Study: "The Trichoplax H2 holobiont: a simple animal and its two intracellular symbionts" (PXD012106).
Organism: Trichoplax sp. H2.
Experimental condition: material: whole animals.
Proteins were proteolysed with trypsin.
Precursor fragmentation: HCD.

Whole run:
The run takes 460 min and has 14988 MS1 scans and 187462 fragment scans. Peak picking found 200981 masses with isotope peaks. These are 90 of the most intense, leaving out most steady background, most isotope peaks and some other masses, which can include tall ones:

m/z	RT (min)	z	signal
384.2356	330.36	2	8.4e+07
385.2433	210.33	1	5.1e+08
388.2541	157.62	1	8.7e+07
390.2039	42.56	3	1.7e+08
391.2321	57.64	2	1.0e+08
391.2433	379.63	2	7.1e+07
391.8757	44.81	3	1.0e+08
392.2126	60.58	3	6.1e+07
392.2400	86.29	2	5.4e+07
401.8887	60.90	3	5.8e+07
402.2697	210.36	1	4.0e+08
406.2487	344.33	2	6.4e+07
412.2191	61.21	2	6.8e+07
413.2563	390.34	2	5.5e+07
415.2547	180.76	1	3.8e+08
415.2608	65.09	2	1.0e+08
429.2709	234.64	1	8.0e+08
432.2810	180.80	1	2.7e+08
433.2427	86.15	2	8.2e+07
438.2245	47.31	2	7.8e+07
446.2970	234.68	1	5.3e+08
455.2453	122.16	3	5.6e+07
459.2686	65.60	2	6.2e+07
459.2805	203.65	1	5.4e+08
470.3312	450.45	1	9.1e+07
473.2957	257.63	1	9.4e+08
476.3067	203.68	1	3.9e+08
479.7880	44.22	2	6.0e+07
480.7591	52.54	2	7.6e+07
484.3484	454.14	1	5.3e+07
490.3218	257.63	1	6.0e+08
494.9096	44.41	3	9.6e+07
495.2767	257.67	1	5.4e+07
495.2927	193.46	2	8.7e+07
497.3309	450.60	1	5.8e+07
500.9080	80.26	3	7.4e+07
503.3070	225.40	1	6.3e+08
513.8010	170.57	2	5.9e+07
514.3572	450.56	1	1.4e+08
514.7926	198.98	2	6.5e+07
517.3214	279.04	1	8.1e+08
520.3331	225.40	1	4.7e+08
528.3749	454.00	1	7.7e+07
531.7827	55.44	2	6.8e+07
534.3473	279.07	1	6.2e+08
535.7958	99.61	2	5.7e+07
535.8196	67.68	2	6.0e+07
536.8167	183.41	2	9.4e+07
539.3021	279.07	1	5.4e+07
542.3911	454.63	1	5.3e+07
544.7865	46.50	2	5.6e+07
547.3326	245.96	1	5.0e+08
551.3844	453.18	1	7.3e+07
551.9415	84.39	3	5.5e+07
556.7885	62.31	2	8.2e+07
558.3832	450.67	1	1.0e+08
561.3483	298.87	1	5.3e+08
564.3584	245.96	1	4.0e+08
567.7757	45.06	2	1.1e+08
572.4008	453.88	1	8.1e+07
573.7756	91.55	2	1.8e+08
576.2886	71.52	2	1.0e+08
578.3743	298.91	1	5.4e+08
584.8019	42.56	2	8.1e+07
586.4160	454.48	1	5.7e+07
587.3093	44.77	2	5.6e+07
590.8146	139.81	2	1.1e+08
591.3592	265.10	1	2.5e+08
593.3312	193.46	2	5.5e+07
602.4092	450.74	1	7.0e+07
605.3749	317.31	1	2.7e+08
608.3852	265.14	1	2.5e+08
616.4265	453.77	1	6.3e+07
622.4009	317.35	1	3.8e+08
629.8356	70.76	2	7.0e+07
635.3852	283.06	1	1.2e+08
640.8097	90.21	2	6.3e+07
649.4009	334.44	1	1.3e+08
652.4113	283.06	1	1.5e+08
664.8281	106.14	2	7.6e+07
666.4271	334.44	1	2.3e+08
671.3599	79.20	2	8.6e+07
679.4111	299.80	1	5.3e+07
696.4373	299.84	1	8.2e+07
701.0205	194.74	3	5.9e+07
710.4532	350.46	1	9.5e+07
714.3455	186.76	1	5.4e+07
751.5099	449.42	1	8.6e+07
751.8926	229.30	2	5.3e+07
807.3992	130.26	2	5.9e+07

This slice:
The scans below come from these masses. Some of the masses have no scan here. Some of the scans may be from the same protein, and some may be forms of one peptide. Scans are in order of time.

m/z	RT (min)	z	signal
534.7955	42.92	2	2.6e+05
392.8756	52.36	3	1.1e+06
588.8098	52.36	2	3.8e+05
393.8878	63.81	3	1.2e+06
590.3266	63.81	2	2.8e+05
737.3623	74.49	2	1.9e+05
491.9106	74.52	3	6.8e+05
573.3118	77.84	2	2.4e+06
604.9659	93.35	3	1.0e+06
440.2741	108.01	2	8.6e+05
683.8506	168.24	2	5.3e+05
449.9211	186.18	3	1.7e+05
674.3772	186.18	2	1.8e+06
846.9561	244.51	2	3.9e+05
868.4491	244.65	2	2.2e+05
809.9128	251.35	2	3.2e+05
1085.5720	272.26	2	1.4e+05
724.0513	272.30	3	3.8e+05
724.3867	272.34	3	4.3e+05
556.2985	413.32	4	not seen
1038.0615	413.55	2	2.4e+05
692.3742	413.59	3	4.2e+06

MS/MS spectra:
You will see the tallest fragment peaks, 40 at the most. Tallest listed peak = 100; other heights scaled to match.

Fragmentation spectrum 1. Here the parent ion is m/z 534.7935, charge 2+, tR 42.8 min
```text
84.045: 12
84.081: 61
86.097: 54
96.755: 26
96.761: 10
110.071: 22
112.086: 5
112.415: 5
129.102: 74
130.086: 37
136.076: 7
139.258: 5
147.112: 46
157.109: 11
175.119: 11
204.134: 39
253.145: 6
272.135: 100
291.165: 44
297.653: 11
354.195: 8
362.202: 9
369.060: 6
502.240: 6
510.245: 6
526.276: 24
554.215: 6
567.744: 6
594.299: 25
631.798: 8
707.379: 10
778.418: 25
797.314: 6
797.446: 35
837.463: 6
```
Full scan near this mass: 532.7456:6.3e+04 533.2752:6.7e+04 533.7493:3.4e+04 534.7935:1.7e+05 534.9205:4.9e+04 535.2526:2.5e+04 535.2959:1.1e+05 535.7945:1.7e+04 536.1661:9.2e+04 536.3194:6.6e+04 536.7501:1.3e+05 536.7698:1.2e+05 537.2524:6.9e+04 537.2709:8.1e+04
Peptide: RDPPQLASGK
Estimated confidence: almost certain, 99%
Other contenders: none found
From: Echinoderm microtubule-associated protein-like 6 (TRIADDRAFT_51163, B3SCP1, Trichoplax adhaerens)
Fragment assignments: immonium Q-17 at 84.045; immonium K-17 at 84.081; immonium L/I at 86.097; immonium R-17 at 112.086; y1-18 at 129.102; y1-17 at 130.086; y1 at 147.112; y2 at 204.134; b2 at 272.135; y3 at 291.165; b5^2 at 297.653; b6^2 at 354.195; y4 at 362.202; parent-17^2 at 526.276; b5 at 594.299; b6 at 707.379; b7 at 778.418; y8 at 797.446

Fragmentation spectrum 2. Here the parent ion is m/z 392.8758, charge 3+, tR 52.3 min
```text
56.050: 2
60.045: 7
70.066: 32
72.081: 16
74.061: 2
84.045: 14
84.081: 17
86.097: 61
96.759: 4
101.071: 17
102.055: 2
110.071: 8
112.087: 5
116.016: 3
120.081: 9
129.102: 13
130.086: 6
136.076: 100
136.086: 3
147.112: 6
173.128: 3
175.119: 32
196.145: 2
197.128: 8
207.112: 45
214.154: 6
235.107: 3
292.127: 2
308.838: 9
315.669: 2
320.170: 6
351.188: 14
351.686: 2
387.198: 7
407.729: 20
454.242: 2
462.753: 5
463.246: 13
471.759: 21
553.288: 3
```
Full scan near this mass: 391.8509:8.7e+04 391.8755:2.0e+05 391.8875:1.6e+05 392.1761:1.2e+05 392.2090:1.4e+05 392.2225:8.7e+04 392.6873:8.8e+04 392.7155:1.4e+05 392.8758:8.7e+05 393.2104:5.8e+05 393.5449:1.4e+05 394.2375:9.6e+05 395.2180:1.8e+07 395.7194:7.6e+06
Peptide: AYQLASRPDR
Estimated confidence: almost certain, 99%
Other contenders: none found
From: Protein phosphatase (TRIADDRAFT_54668, B3RSN4, Trichoplax adhaerens)
Fragment assignments: immonium S at 60.045; immonium P at 70.066; immonium Q-17 at 84.045; immonium L/I at 86.097; immonium Q at 101.071; immonium R-17 at 112.087; immonium Y at 136.076; y1 at 175.119; a2 at 207.112; b2 at 235.107; internal-YQ at 292.127; y5^2 at 315.669; y6^2 at 351.188; y3 at 387.198; y7^2 at 407.729; y8-18^2 at 462.753; y8-17^2 at 463.246; y8^2 at 471.759; y9^2 at 553.288

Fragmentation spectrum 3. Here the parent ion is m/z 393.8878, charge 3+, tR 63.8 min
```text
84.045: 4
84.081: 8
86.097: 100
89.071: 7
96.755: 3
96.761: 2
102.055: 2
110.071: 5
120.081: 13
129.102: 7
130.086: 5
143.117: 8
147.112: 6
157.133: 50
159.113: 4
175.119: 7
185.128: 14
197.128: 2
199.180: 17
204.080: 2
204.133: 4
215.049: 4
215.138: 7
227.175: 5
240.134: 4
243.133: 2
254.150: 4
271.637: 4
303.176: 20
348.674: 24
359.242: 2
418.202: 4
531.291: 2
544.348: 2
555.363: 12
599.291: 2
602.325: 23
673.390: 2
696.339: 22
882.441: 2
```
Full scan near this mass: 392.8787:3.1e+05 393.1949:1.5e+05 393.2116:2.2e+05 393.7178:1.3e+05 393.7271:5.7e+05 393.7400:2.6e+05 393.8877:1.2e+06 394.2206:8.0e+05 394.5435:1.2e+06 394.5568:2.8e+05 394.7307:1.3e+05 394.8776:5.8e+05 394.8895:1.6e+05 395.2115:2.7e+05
Peptide: ILASVPGHTER
Estimated confidence: almost certain, 99%
Other contenders: none found
From: Echinoderm microtubule-associated protein-like 6 (TRIADDRAFT_51163, B3SCP1, Trichoplax adhaerens)
Fragment assignments: immonium E-18 at 84.045; immonium L/I at 86.097; immonium E at 102.055; immonium H at 110.071; internal-LA-28 at 157.133; y1 at 175.119; internal-LA at 185.128; internal-VP at 197.128; a2 at 199.180; b2 at 227.175; internal-VPG at 254.150; y4^2 at 271.637; y6^2 at 348.674; y5 at 599.291; y6 at 696.339; y8 at 882.441

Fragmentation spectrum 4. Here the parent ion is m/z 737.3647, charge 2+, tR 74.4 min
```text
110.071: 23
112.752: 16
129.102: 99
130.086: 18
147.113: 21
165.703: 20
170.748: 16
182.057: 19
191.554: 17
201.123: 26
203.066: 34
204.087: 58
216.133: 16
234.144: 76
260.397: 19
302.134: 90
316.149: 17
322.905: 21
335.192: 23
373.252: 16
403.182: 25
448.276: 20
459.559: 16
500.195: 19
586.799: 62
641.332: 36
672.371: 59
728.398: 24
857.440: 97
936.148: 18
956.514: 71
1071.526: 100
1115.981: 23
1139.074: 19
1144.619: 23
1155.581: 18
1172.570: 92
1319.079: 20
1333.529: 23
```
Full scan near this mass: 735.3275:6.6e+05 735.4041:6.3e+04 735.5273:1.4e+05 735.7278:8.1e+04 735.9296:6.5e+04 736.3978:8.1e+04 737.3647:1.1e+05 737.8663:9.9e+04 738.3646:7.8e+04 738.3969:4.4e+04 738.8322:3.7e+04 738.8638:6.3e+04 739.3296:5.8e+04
Peptide: SDVTDVNASHLTSK
Estimated confidence: almost certain, 99%
Other contenders: none found
From: Echinoderm microtubule-associated protein-like 6 (TRIADDRAFT_51163, B3SCP1, Trichoplax adhaerens)
Fragment assignments: immonium H at 110.071; y1-18 at 129.102; y1-17 at 130.086; y1 at 147.113; internal-VT at 201.123; b2 at 203.066; y2-18 at 216.133; y2 at 234.144; b3 at 302.134; internal-DVT at 316.149; y3 at 335.192; b4 at 403.182; y4 at 448.276; b5-18 at 500.195; y11^2 at 586.799; y6 at 672.371; y8 at 857.440; y9 at 956.514

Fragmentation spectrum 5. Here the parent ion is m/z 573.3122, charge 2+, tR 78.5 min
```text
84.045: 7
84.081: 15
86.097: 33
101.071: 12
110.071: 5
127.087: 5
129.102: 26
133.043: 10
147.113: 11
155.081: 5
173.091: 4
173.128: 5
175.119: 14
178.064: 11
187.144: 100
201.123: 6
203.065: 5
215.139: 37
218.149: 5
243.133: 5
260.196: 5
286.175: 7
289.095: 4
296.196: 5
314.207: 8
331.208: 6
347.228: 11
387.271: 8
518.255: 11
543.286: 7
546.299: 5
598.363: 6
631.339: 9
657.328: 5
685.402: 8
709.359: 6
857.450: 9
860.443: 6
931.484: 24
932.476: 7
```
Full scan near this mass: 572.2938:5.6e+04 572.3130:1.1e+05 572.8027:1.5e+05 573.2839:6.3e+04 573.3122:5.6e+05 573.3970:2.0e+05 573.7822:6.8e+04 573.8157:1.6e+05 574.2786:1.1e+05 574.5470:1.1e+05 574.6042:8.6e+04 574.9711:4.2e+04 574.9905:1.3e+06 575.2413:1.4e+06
Peptide: TIATQIGNEAK
Estimated confidence: almost certain, 99%
Other contenders: none found
From: Prominin-1 (TRIADDRAFT_58607, B3S359, Trichoplax adhaerens)
Fragment assignments: immonium E-18 at 84.045; immonium K-17 at 84.081; immonium L/I at 86.097; immonium Q at 101.071; y1-18 at 129.102; y1 at 147.113; internal-AT-18 at 155.081; internal-AT at 173.091; a2 at 187.144; y2-17 at 201.123; b2 at 215.139; y2 at 218.149; b3 at 286.175; y5 at 518.255; y6 at 631.339; y8 at 860.443; y9 at 931.484

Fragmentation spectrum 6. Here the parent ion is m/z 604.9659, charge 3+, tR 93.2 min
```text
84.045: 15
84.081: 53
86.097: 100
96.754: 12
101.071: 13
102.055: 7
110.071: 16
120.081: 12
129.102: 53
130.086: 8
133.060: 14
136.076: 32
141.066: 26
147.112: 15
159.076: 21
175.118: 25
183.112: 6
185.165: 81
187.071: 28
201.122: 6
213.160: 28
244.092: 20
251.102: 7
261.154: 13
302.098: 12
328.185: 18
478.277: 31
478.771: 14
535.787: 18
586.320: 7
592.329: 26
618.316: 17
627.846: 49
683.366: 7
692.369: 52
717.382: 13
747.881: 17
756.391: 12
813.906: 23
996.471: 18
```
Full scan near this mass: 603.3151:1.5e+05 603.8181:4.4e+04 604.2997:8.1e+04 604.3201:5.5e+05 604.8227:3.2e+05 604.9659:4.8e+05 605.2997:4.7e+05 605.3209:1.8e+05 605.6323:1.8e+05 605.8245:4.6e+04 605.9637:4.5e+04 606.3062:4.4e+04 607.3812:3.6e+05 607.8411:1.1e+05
Peptide: ADDQEAIDVNRPQVSR
Estimated confidence: almost certain, 99%
Other contenders: none found
From: Echinoderm microtubule-associated protein-like 6 (TRIADDRAFT_51163, B3SCP1, Trichoplax adhaerens)
Fragment assignments: immonium E-18 at 84.045; immonium L/I at 86.097; immonium Q at 101.071; immonium E at 102.055; a2 at 159.076; y1 at 175.118; b2 at 187.071; internal-DQ at 244.092; b3 at 302.098; internal-IDV at 328.185; y8^2 at 478.277; y9^2 at 535.787; y10^2 at 592.329; y11^2 at 627.846; y12-18^2 at 683.366; y12^2 at 692.369; y13-17^2 at 747.881; y13^2 at 756.391; y14^2 at 813.906

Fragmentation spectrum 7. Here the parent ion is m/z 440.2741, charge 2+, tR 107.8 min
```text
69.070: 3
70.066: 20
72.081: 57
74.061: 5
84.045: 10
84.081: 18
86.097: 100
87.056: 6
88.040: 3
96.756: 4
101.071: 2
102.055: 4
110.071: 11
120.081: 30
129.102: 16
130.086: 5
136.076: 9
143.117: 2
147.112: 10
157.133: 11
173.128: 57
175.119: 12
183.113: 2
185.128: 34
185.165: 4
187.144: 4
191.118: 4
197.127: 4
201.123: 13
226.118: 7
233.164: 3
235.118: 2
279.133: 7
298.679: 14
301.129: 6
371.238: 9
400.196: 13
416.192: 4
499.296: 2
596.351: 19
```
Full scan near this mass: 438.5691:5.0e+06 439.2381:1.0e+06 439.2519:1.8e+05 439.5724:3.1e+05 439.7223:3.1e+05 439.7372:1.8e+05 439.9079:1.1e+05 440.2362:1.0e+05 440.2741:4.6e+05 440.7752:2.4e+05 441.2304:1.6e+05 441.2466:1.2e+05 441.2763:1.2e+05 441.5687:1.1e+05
Peptide: IAVPQPVR
Estimated confidence: almost certain, 98%
Other contenders: none found
From: Echinoderm microtubule-associated protein-like 6 (TRIADDRAFT_51163, B3SCP1, Trichoplax adhaerens)
Fragment assignments: immonium P at 70.066; immonium V at 72.081; immonium Q-17 at 84.045; immonium L/I at 86.097; immonium Q at 101.071; a2 at 157.133; y1 at 175.119; b2 at 185.128; internal-VP at 197.127; internal-PQ at 226.118; y5^2 at 298.679; y3 at 371.238; y4 at 499.296; y5 at 596.351

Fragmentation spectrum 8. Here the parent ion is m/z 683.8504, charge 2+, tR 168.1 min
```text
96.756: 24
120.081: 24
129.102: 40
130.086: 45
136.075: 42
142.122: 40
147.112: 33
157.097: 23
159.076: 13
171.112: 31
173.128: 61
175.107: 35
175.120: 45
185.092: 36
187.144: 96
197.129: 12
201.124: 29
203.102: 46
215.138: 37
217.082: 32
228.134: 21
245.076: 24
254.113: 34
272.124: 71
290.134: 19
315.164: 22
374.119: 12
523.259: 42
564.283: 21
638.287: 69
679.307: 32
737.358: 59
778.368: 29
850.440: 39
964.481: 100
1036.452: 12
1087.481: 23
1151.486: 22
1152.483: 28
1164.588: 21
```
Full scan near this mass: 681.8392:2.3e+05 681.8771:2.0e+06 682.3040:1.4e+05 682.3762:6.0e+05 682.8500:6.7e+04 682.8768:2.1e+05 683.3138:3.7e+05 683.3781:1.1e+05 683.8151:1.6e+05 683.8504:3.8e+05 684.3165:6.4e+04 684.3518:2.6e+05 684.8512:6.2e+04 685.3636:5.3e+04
Peptide: TTSINLVDYANR
Estimated confidence: almost certain, 99%
Other contenders: none found
From: Prominin-1 (TRIADDRAFT_58607, B3S359, Trichoplax adhaerens)
Fragment assignments: immonium Y at 136.075; internal-SI-28 at 173.128; a2 at 175.107; y1 at 175.120; b2-18 at 185.092; internal-SI at 201.124; b2 at 203.102; internal-IN at 228.134; b3-18 at 272.124; b3 at 290.134; internal-SIN at 315.164; y4 at 523.259; y5 at 638.287; y6 at 737.358; y7 at 850.440; y8 at 964.481; y10 at 1164.588

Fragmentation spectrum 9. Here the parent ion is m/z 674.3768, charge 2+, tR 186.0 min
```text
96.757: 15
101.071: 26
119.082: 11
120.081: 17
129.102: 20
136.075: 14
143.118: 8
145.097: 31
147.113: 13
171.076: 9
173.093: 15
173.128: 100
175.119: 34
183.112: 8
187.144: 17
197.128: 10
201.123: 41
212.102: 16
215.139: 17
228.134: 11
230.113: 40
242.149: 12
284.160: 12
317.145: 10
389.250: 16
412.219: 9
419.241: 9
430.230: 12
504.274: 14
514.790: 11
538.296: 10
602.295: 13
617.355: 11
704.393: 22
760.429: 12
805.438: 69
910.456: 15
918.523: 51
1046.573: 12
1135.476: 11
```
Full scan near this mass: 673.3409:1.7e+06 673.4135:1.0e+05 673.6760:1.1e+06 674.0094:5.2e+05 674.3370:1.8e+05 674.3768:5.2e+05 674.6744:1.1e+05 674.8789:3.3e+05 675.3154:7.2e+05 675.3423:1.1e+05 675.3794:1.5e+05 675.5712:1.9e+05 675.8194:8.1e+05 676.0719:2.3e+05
Peptide: ISTQLTSLDTIR
Estimated confidence: almost certain, 99%
Other contenders: none found
From: Prominin-1 (TRIADDRAFT_58607, B3S359, Trichoplax adhaerens)
Fragment assignments: immonium Q at 101.071; a2 at 173.128; y1 at 175.119; b2-18 at 183.112; internal-LT-28 at 187.144; internal-LT-18 at 197.128; b2 at 201.123; internal-TQ-18 at 212.102; internal-LT at 215.139; internal-TQ at 230.113; internal-QL at 242.149; b3-18 at 284.160; internal-STQ at 317.145; y3 at 389.250; b4-18 at 412.219; b4 at 430.230; y4 at 504.274; y9-18^2 at 514.790; y5 at 617.355; y6 at 704.393; y7 at 805.438; y8 at 918.523; y9 at 1046.573

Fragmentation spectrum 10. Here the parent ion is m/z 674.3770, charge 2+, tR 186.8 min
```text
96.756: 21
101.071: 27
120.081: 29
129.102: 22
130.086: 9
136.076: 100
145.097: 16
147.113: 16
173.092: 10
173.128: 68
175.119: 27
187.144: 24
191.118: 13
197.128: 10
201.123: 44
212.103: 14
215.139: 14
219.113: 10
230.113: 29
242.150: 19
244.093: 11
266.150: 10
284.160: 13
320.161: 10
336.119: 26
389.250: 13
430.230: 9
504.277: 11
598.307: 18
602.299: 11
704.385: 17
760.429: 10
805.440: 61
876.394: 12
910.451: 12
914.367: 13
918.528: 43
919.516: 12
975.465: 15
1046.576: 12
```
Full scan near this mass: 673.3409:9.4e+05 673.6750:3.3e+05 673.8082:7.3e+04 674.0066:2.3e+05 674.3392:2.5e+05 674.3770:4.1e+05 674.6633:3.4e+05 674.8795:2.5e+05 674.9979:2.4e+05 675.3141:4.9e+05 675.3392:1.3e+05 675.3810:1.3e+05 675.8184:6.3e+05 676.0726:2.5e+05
The same precursor as scan 9. Shared peaks include scan 9's b4, y1, y3, y4, y6, y7, y8 and y9.
Peptide: ISTQLTSLDTIR
Estimated confidence: almost certain, 99%
Other contenders: none found
From: Prominin-1 (TRIADDRAFT_58607, B3S359, Trichoplax adhaerens)
Fragment assignments: immonium Q at 101.071; a2 at 173.128; y1 at 175.119; b2 at 201.123; b3-18 at 284.160; y3 at 389.250; b4 at 430.230; y4 at 504.277; y6 at 704.385; y7 at 805.440; y8 at 918.528; y9 at 1046.576

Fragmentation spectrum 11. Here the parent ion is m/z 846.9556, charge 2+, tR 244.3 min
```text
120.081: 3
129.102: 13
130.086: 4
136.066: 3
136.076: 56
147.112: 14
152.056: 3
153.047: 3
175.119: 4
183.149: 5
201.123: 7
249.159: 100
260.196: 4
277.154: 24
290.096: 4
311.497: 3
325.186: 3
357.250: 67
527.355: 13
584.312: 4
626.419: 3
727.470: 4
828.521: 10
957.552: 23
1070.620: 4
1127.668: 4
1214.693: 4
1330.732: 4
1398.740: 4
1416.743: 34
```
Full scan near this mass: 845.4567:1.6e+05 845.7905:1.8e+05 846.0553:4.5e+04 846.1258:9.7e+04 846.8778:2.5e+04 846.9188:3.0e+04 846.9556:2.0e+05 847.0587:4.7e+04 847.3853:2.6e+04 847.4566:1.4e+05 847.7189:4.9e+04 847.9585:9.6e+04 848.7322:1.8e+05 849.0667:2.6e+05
Peptide: YISDSGIETTVGIPLK
Estimated confidence: almost certain, 99%
Other contenders: none found
From: Prominin-1 (TRIADDRAFT_58607, B3S359, Trichoplax adhaerens)
Fragment assignments: y1-18 at 129.102; y1-17 at 130.086; immonium Y at 136.076; y1 at 147.112; internal-IS at 201.123; a2 at 249.159; y2 at 260.196; b2 at 277.154; internal-SDS at 290.096; y3 at 357.250; y5 at 527.355; y6 at 626.419; y7 at 727.470; y8 at 828.521; y9 at 957.552; y11 at 1127.668; y12 at 1214.693; y14-18 at 1398.740; y14 at 1416.743

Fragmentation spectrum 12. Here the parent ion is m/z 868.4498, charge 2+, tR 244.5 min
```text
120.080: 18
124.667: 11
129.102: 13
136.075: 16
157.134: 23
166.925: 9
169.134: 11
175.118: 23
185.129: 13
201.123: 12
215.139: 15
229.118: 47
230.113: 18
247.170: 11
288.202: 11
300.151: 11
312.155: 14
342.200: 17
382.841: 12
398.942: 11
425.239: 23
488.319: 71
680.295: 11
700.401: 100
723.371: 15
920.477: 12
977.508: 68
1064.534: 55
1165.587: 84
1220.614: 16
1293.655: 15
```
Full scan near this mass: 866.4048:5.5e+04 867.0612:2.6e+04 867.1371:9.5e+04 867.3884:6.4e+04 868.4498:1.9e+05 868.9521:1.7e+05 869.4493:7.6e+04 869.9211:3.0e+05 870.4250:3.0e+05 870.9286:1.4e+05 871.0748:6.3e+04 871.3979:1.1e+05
Peptide: LDLTQTSGGYPDLSIR
Estimated confidence: almost certain, 99%
Other contenders: none found
From: Echinoderm microtubule-associated protein-like 6 (TRIADDRAFT_51163, B3SCP1, Trichoplax adhaerens)
Fragment assignments: immonium Y at 136.075; y1 at 175.118; a2 at 201.123; internal-LT at 215.139; b2 at 229.118; internal-TQ at 230.113; y2 at 288.202; b3 at 342.200; b4-18 at 425.239; y4 at 488.319; y6 at 700.401; y8 at 920.477; y9 at 977.508; y10 at 1064.534; y11 at 1165.587; y12 at 1293.655

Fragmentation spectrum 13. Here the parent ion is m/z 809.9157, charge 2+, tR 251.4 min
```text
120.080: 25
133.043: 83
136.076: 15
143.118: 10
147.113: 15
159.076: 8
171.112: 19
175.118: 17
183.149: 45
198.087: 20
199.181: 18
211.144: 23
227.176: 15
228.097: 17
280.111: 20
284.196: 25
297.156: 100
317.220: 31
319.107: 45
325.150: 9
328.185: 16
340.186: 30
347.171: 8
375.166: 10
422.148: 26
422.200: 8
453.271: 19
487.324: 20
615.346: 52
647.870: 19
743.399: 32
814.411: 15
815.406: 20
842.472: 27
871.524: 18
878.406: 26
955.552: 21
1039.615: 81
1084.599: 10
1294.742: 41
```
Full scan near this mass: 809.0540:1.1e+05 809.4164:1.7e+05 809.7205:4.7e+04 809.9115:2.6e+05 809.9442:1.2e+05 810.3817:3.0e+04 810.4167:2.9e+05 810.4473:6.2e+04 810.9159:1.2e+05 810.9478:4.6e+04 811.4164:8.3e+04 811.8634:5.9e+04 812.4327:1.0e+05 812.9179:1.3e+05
Peptide: SAC(+57.02)FNPAGDIVAVGLK
Estimated confidence: highly likely, 90%
Other contenders: none found
From: Echinoderm microtubule-associated protein-like 6 (TRIADDRAFT_51163, B3SCP1, Trichoplax adhaerens)
Fragment assignments: immonium F at 120.080; immonium C(cam) at 133.043; y1 at 147.113; b2 at 159.076; internal-IVA at 284.196; y3 at 317.220; b3 at 319.107; internal-DIV at 328.185; internal-C(+57.02)FN at 422.148; y5 at 487.324; y9 at 871.524; y11 at 1039.615

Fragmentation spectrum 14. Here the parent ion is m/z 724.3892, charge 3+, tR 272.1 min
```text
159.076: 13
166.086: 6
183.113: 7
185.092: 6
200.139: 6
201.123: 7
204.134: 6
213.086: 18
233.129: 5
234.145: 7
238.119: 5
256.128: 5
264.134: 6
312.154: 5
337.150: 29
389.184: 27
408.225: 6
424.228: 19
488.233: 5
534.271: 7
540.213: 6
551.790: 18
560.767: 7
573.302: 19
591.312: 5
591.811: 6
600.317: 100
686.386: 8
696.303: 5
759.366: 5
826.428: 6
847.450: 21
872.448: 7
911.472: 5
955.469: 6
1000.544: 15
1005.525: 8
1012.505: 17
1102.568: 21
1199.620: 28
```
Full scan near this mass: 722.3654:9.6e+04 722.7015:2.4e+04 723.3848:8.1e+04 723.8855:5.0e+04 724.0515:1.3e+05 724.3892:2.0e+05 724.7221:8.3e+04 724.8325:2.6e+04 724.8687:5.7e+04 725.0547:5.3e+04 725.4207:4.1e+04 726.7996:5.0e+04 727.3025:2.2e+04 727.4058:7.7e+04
Peptide: DAPYQLAIVPPSAPNTTISSK with an M+1 precursor
Estimated confidence: highly likely, 90%
Other contenders: none found
From: Protein phosphatase (TRIADDRAFT_54668, B3RSN4, Trichoplax adhaerens)
Fragment assignments: a2 at 159.076; internal-IS-18 at 183.113; internal-PS at 185.092; internal-IS at 201.123; y2 at 234.145; a3 at 256.128; internal-PYQ at 389.184; y8^2 at 424.228; y11^2 at 551.790; internal-PYQLA at 573.302; y12-18^2 at 591.312; y12-18^2 isotope at 591.811; y12^2 at 600.317; internal-PYQLAI at 686.386; b7 at 759.366; y8 at 847.450; b8 at 872.448; y10 at 1005.525; y11 at 1102.568; y12 at 1199.620

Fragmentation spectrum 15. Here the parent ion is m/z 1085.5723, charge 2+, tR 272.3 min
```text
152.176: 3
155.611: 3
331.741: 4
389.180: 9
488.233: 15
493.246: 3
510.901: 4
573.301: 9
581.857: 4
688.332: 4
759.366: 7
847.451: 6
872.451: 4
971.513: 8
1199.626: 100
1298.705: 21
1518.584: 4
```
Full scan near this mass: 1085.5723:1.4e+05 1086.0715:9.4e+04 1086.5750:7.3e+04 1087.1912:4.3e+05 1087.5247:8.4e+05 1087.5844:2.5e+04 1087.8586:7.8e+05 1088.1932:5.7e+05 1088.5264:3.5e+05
Peptide: DAPYQLAIVPPSAPNTTISSK
Estimated confidence: highly likely, 90%
Other contenders: none found
From: Protein phosphatase (TRIADDRAFT_54668, B3RSN4, Trichoplax adhaerens)
Fragment assignments: internal-PYQ at 389.180; internal-PYQLA at 573.301; b6 at 688.332; b7 at 759.366; y8 at 847.451; b8 at 872.451; b9 at 971.513; y12 at 1199.626; y13 at 1298.705

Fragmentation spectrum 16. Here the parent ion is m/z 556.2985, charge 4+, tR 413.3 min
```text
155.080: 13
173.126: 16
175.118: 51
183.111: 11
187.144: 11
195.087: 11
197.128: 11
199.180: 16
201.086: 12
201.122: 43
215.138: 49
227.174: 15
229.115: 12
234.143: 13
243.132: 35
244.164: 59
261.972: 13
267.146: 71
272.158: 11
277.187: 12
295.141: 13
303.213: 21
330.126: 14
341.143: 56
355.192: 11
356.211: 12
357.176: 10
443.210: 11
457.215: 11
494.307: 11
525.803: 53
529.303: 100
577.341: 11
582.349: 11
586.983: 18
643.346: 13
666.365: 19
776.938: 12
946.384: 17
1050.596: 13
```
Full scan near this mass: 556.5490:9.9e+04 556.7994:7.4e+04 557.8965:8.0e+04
Peptide: FFLGHNDDIISLALHPEKR
Estimated confidence: highly likely, 90%
Other contenders: none found
From: Echinoderm microtubule-associated protein-like 6 (TRIADDRAFT_51163, B3SCP1, Trichoplax adhaerens)
Fragment assignments: y1 at 175.118; a2 at 267.146; internal-SLA at 272.158; b2 at 295.141; y2 at 303.213; y9^2 at 525.803; y4 at 529.303; y10^2 at 582.349; y17^3 at 643.346; y5 at 666.365; y9 at 1050.596

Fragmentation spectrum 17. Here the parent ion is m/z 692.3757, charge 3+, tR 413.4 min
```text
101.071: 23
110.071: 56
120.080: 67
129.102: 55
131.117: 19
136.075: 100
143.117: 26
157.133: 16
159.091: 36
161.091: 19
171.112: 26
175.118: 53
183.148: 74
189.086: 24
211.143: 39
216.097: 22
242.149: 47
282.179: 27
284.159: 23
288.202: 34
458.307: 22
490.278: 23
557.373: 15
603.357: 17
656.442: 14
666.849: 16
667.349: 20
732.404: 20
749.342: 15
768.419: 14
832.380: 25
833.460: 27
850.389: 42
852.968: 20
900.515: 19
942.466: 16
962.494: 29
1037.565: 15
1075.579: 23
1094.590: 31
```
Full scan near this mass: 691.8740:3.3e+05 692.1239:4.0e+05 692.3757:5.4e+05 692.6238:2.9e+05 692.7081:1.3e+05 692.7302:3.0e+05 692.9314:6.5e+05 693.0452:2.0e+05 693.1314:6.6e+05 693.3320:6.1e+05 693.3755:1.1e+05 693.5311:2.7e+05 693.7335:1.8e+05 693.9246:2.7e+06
Peptide: TSLQTNINKLETEIMALR
Estimated confidence: almost certain, 99%
Other contenders: none found
From: Prominin-1 (TRIADDRAFT_58607, B3S359, Trichoplax adhaerens)
Fragment assignments: immonium Q at 101.071; a2 at 161.091; y1 at 175.118; b2 at 189.086; b3-18 at 284.159; y2 at 288.202; y4 at 490.278; y5 at 603.357; y6 at 732.404; y8 at 962.494; y9 at 1075.579

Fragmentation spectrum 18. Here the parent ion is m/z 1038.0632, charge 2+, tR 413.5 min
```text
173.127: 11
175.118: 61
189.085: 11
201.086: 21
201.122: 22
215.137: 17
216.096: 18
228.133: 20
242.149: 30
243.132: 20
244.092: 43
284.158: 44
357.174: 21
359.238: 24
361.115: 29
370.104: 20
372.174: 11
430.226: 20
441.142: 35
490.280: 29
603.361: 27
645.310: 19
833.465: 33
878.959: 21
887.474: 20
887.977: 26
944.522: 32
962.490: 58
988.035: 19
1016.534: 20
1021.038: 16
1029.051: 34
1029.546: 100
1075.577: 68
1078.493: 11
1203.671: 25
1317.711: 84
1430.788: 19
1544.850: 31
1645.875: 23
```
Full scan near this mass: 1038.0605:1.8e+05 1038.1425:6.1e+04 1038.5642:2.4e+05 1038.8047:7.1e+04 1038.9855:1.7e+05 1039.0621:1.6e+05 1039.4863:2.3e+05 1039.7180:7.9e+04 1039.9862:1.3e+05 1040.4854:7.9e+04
The same neutral mass as scan 17, at another charge and at about the same time. The peaks in common include scan 17's b2, y1, y4, y5, y8 and y9.
Peptide: TSLQTNINKLETEIMALR
Estimated confidence: almost certain, 99%
Other contenders: none found
From: Prominin-1 (TRIADDRAFT_58607, B3S359, Trichoplax adhaerens)
Fragment assignments: internal-SL-28 at 173.127; y1 at 175.118; b2 at 189.085; internal-SL at 201.122; internal-LE-28 at 215.137; internal-TN at 216.096; internal-NI at 228.133; internal-LQ at 242.149; internal-LE at 243.132; b3-18 at 284.158; y3 at 359.238; b4 at 430.226; y4 at 490.280; y5 at 603.361; b6 at 645.310; y15-17^2 at 878.959; y15^2 at 887.474; y15^2 isotope at 887.977; y8 at 962.490; parent-18^2 at 1029.051; parent-17^2 at 1029.546; y9 at 1075.577; y10 at 1203.671; y11 at 1317.711; y12 at 1430.788; y13 at 1544.850; y14 at 1645.875

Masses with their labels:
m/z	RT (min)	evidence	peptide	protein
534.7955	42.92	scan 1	RDPPQLASGK	Echinoderm microtubule-associated protein-like 6 (B3SCP1)
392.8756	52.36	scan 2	AYQLASRPDR	Protein phosphatase (B3RSN4)
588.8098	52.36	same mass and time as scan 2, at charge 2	AYQLASRPDR	Protein phosphatase (B3RSN4)
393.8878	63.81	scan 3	ILASVPGHTER	Echinoderm microtubule-associated protein-like 6 (B3SCP1)
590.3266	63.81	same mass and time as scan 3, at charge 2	ILASVPGHTER	Echinoderm microtubule-associated protein-like 6 (B3SCP1)
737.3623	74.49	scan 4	SDVTDVNASHLTSK	Echinoderm microtubule-associated protein-like 6 (B3SCP1)
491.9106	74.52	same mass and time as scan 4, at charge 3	SDVTDVNASHLTSK	Echinoderm microtubule-associated protein-like 6 (B3SCP1)
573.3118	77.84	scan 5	TIATQIGNEAK	Prominin-1 (B3S359)
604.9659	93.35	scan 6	ADDQEAIDVNRPQVSR	Echinoderm microtubule-associated protein-like 6 (B3SCP1)
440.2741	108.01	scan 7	IAVPQPVR	Echinoderm microtubule-associated protein-like 6 (B3SCP1)
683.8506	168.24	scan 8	TTSINLVDYANR	Prominin-1 (B3S359)
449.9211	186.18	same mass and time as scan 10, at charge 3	ISTQLTSLDTIR	Prominin-1 (B3S359)
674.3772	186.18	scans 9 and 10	ISTQLTSLDTIR	Prominin-1 (B3S359)
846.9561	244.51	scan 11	YISDSGIETTVGIPLK	Prominin-1 (B3S359)
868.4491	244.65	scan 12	LDLTQTSGGYPDLSIR	Echinoderm microtubule-associated protein-like 6 (B3SCP1)
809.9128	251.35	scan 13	SAC(+57.02)FNPAGDIVAVGLK	Echinoderm microtubule-associated protein-like 6 (B3SCP1)
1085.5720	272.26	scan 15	DAPYQLAIVPPSAPNTTISSK	Protein phosphatase (B3RSN4)
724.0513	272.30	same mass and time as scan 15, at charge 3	DAPYQLAIVPPSAPNTTISSK	Protein phosphatase (B3RSN4)
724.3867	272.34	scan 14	DAPYQLAIVPPSAPNTTISSK with an M+1 precursor	Protein phosphatase (B3RSN4)
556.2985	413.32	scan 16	FFLGHNDDIISLALHPEKR	Echinoderm microtubule-associated protein-like 6 (B3SCP1)
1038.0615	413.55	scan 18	TSLQTNINKLETEIMALR	Prominin-1 (B3S359)
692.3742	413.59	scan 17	TSLQTNINKLETEIMALR	Prominin-1 (B3S359)

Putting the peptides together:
- Scans 1, 3, 4, 6, 7, 12, 13 and 16: 8 peptides of Echinoderm microtubule-associated protein-like 6 (TRIADDRAFT_51163, B3SCP1, Trichoplax adhaerens). These scans cover residues 56-74, 142-152, 272-287, 363-370, 1198-1211, 1330-1345, 1356-1365 and 1749-1764 of its 1976 residues.
- Scans 2, 14 and 15: 2 peptides of Protein phosphatase (TRIADDRAFT_54668, B3RSN4, Trichoplax adhaerens). These scans cover residues 174-194 and 251-260 of its 298 residues.
- Scans 5, 8, 9, 10, 11, 17 and 18: 5 peptides of Prominin-1 (TRIADDRAFT_58607, B3S359, Trichoplax adhaerens). These scans cover residues 248-263, 395-406, 650-661, 698-715 and 746-756 of its 854 residues.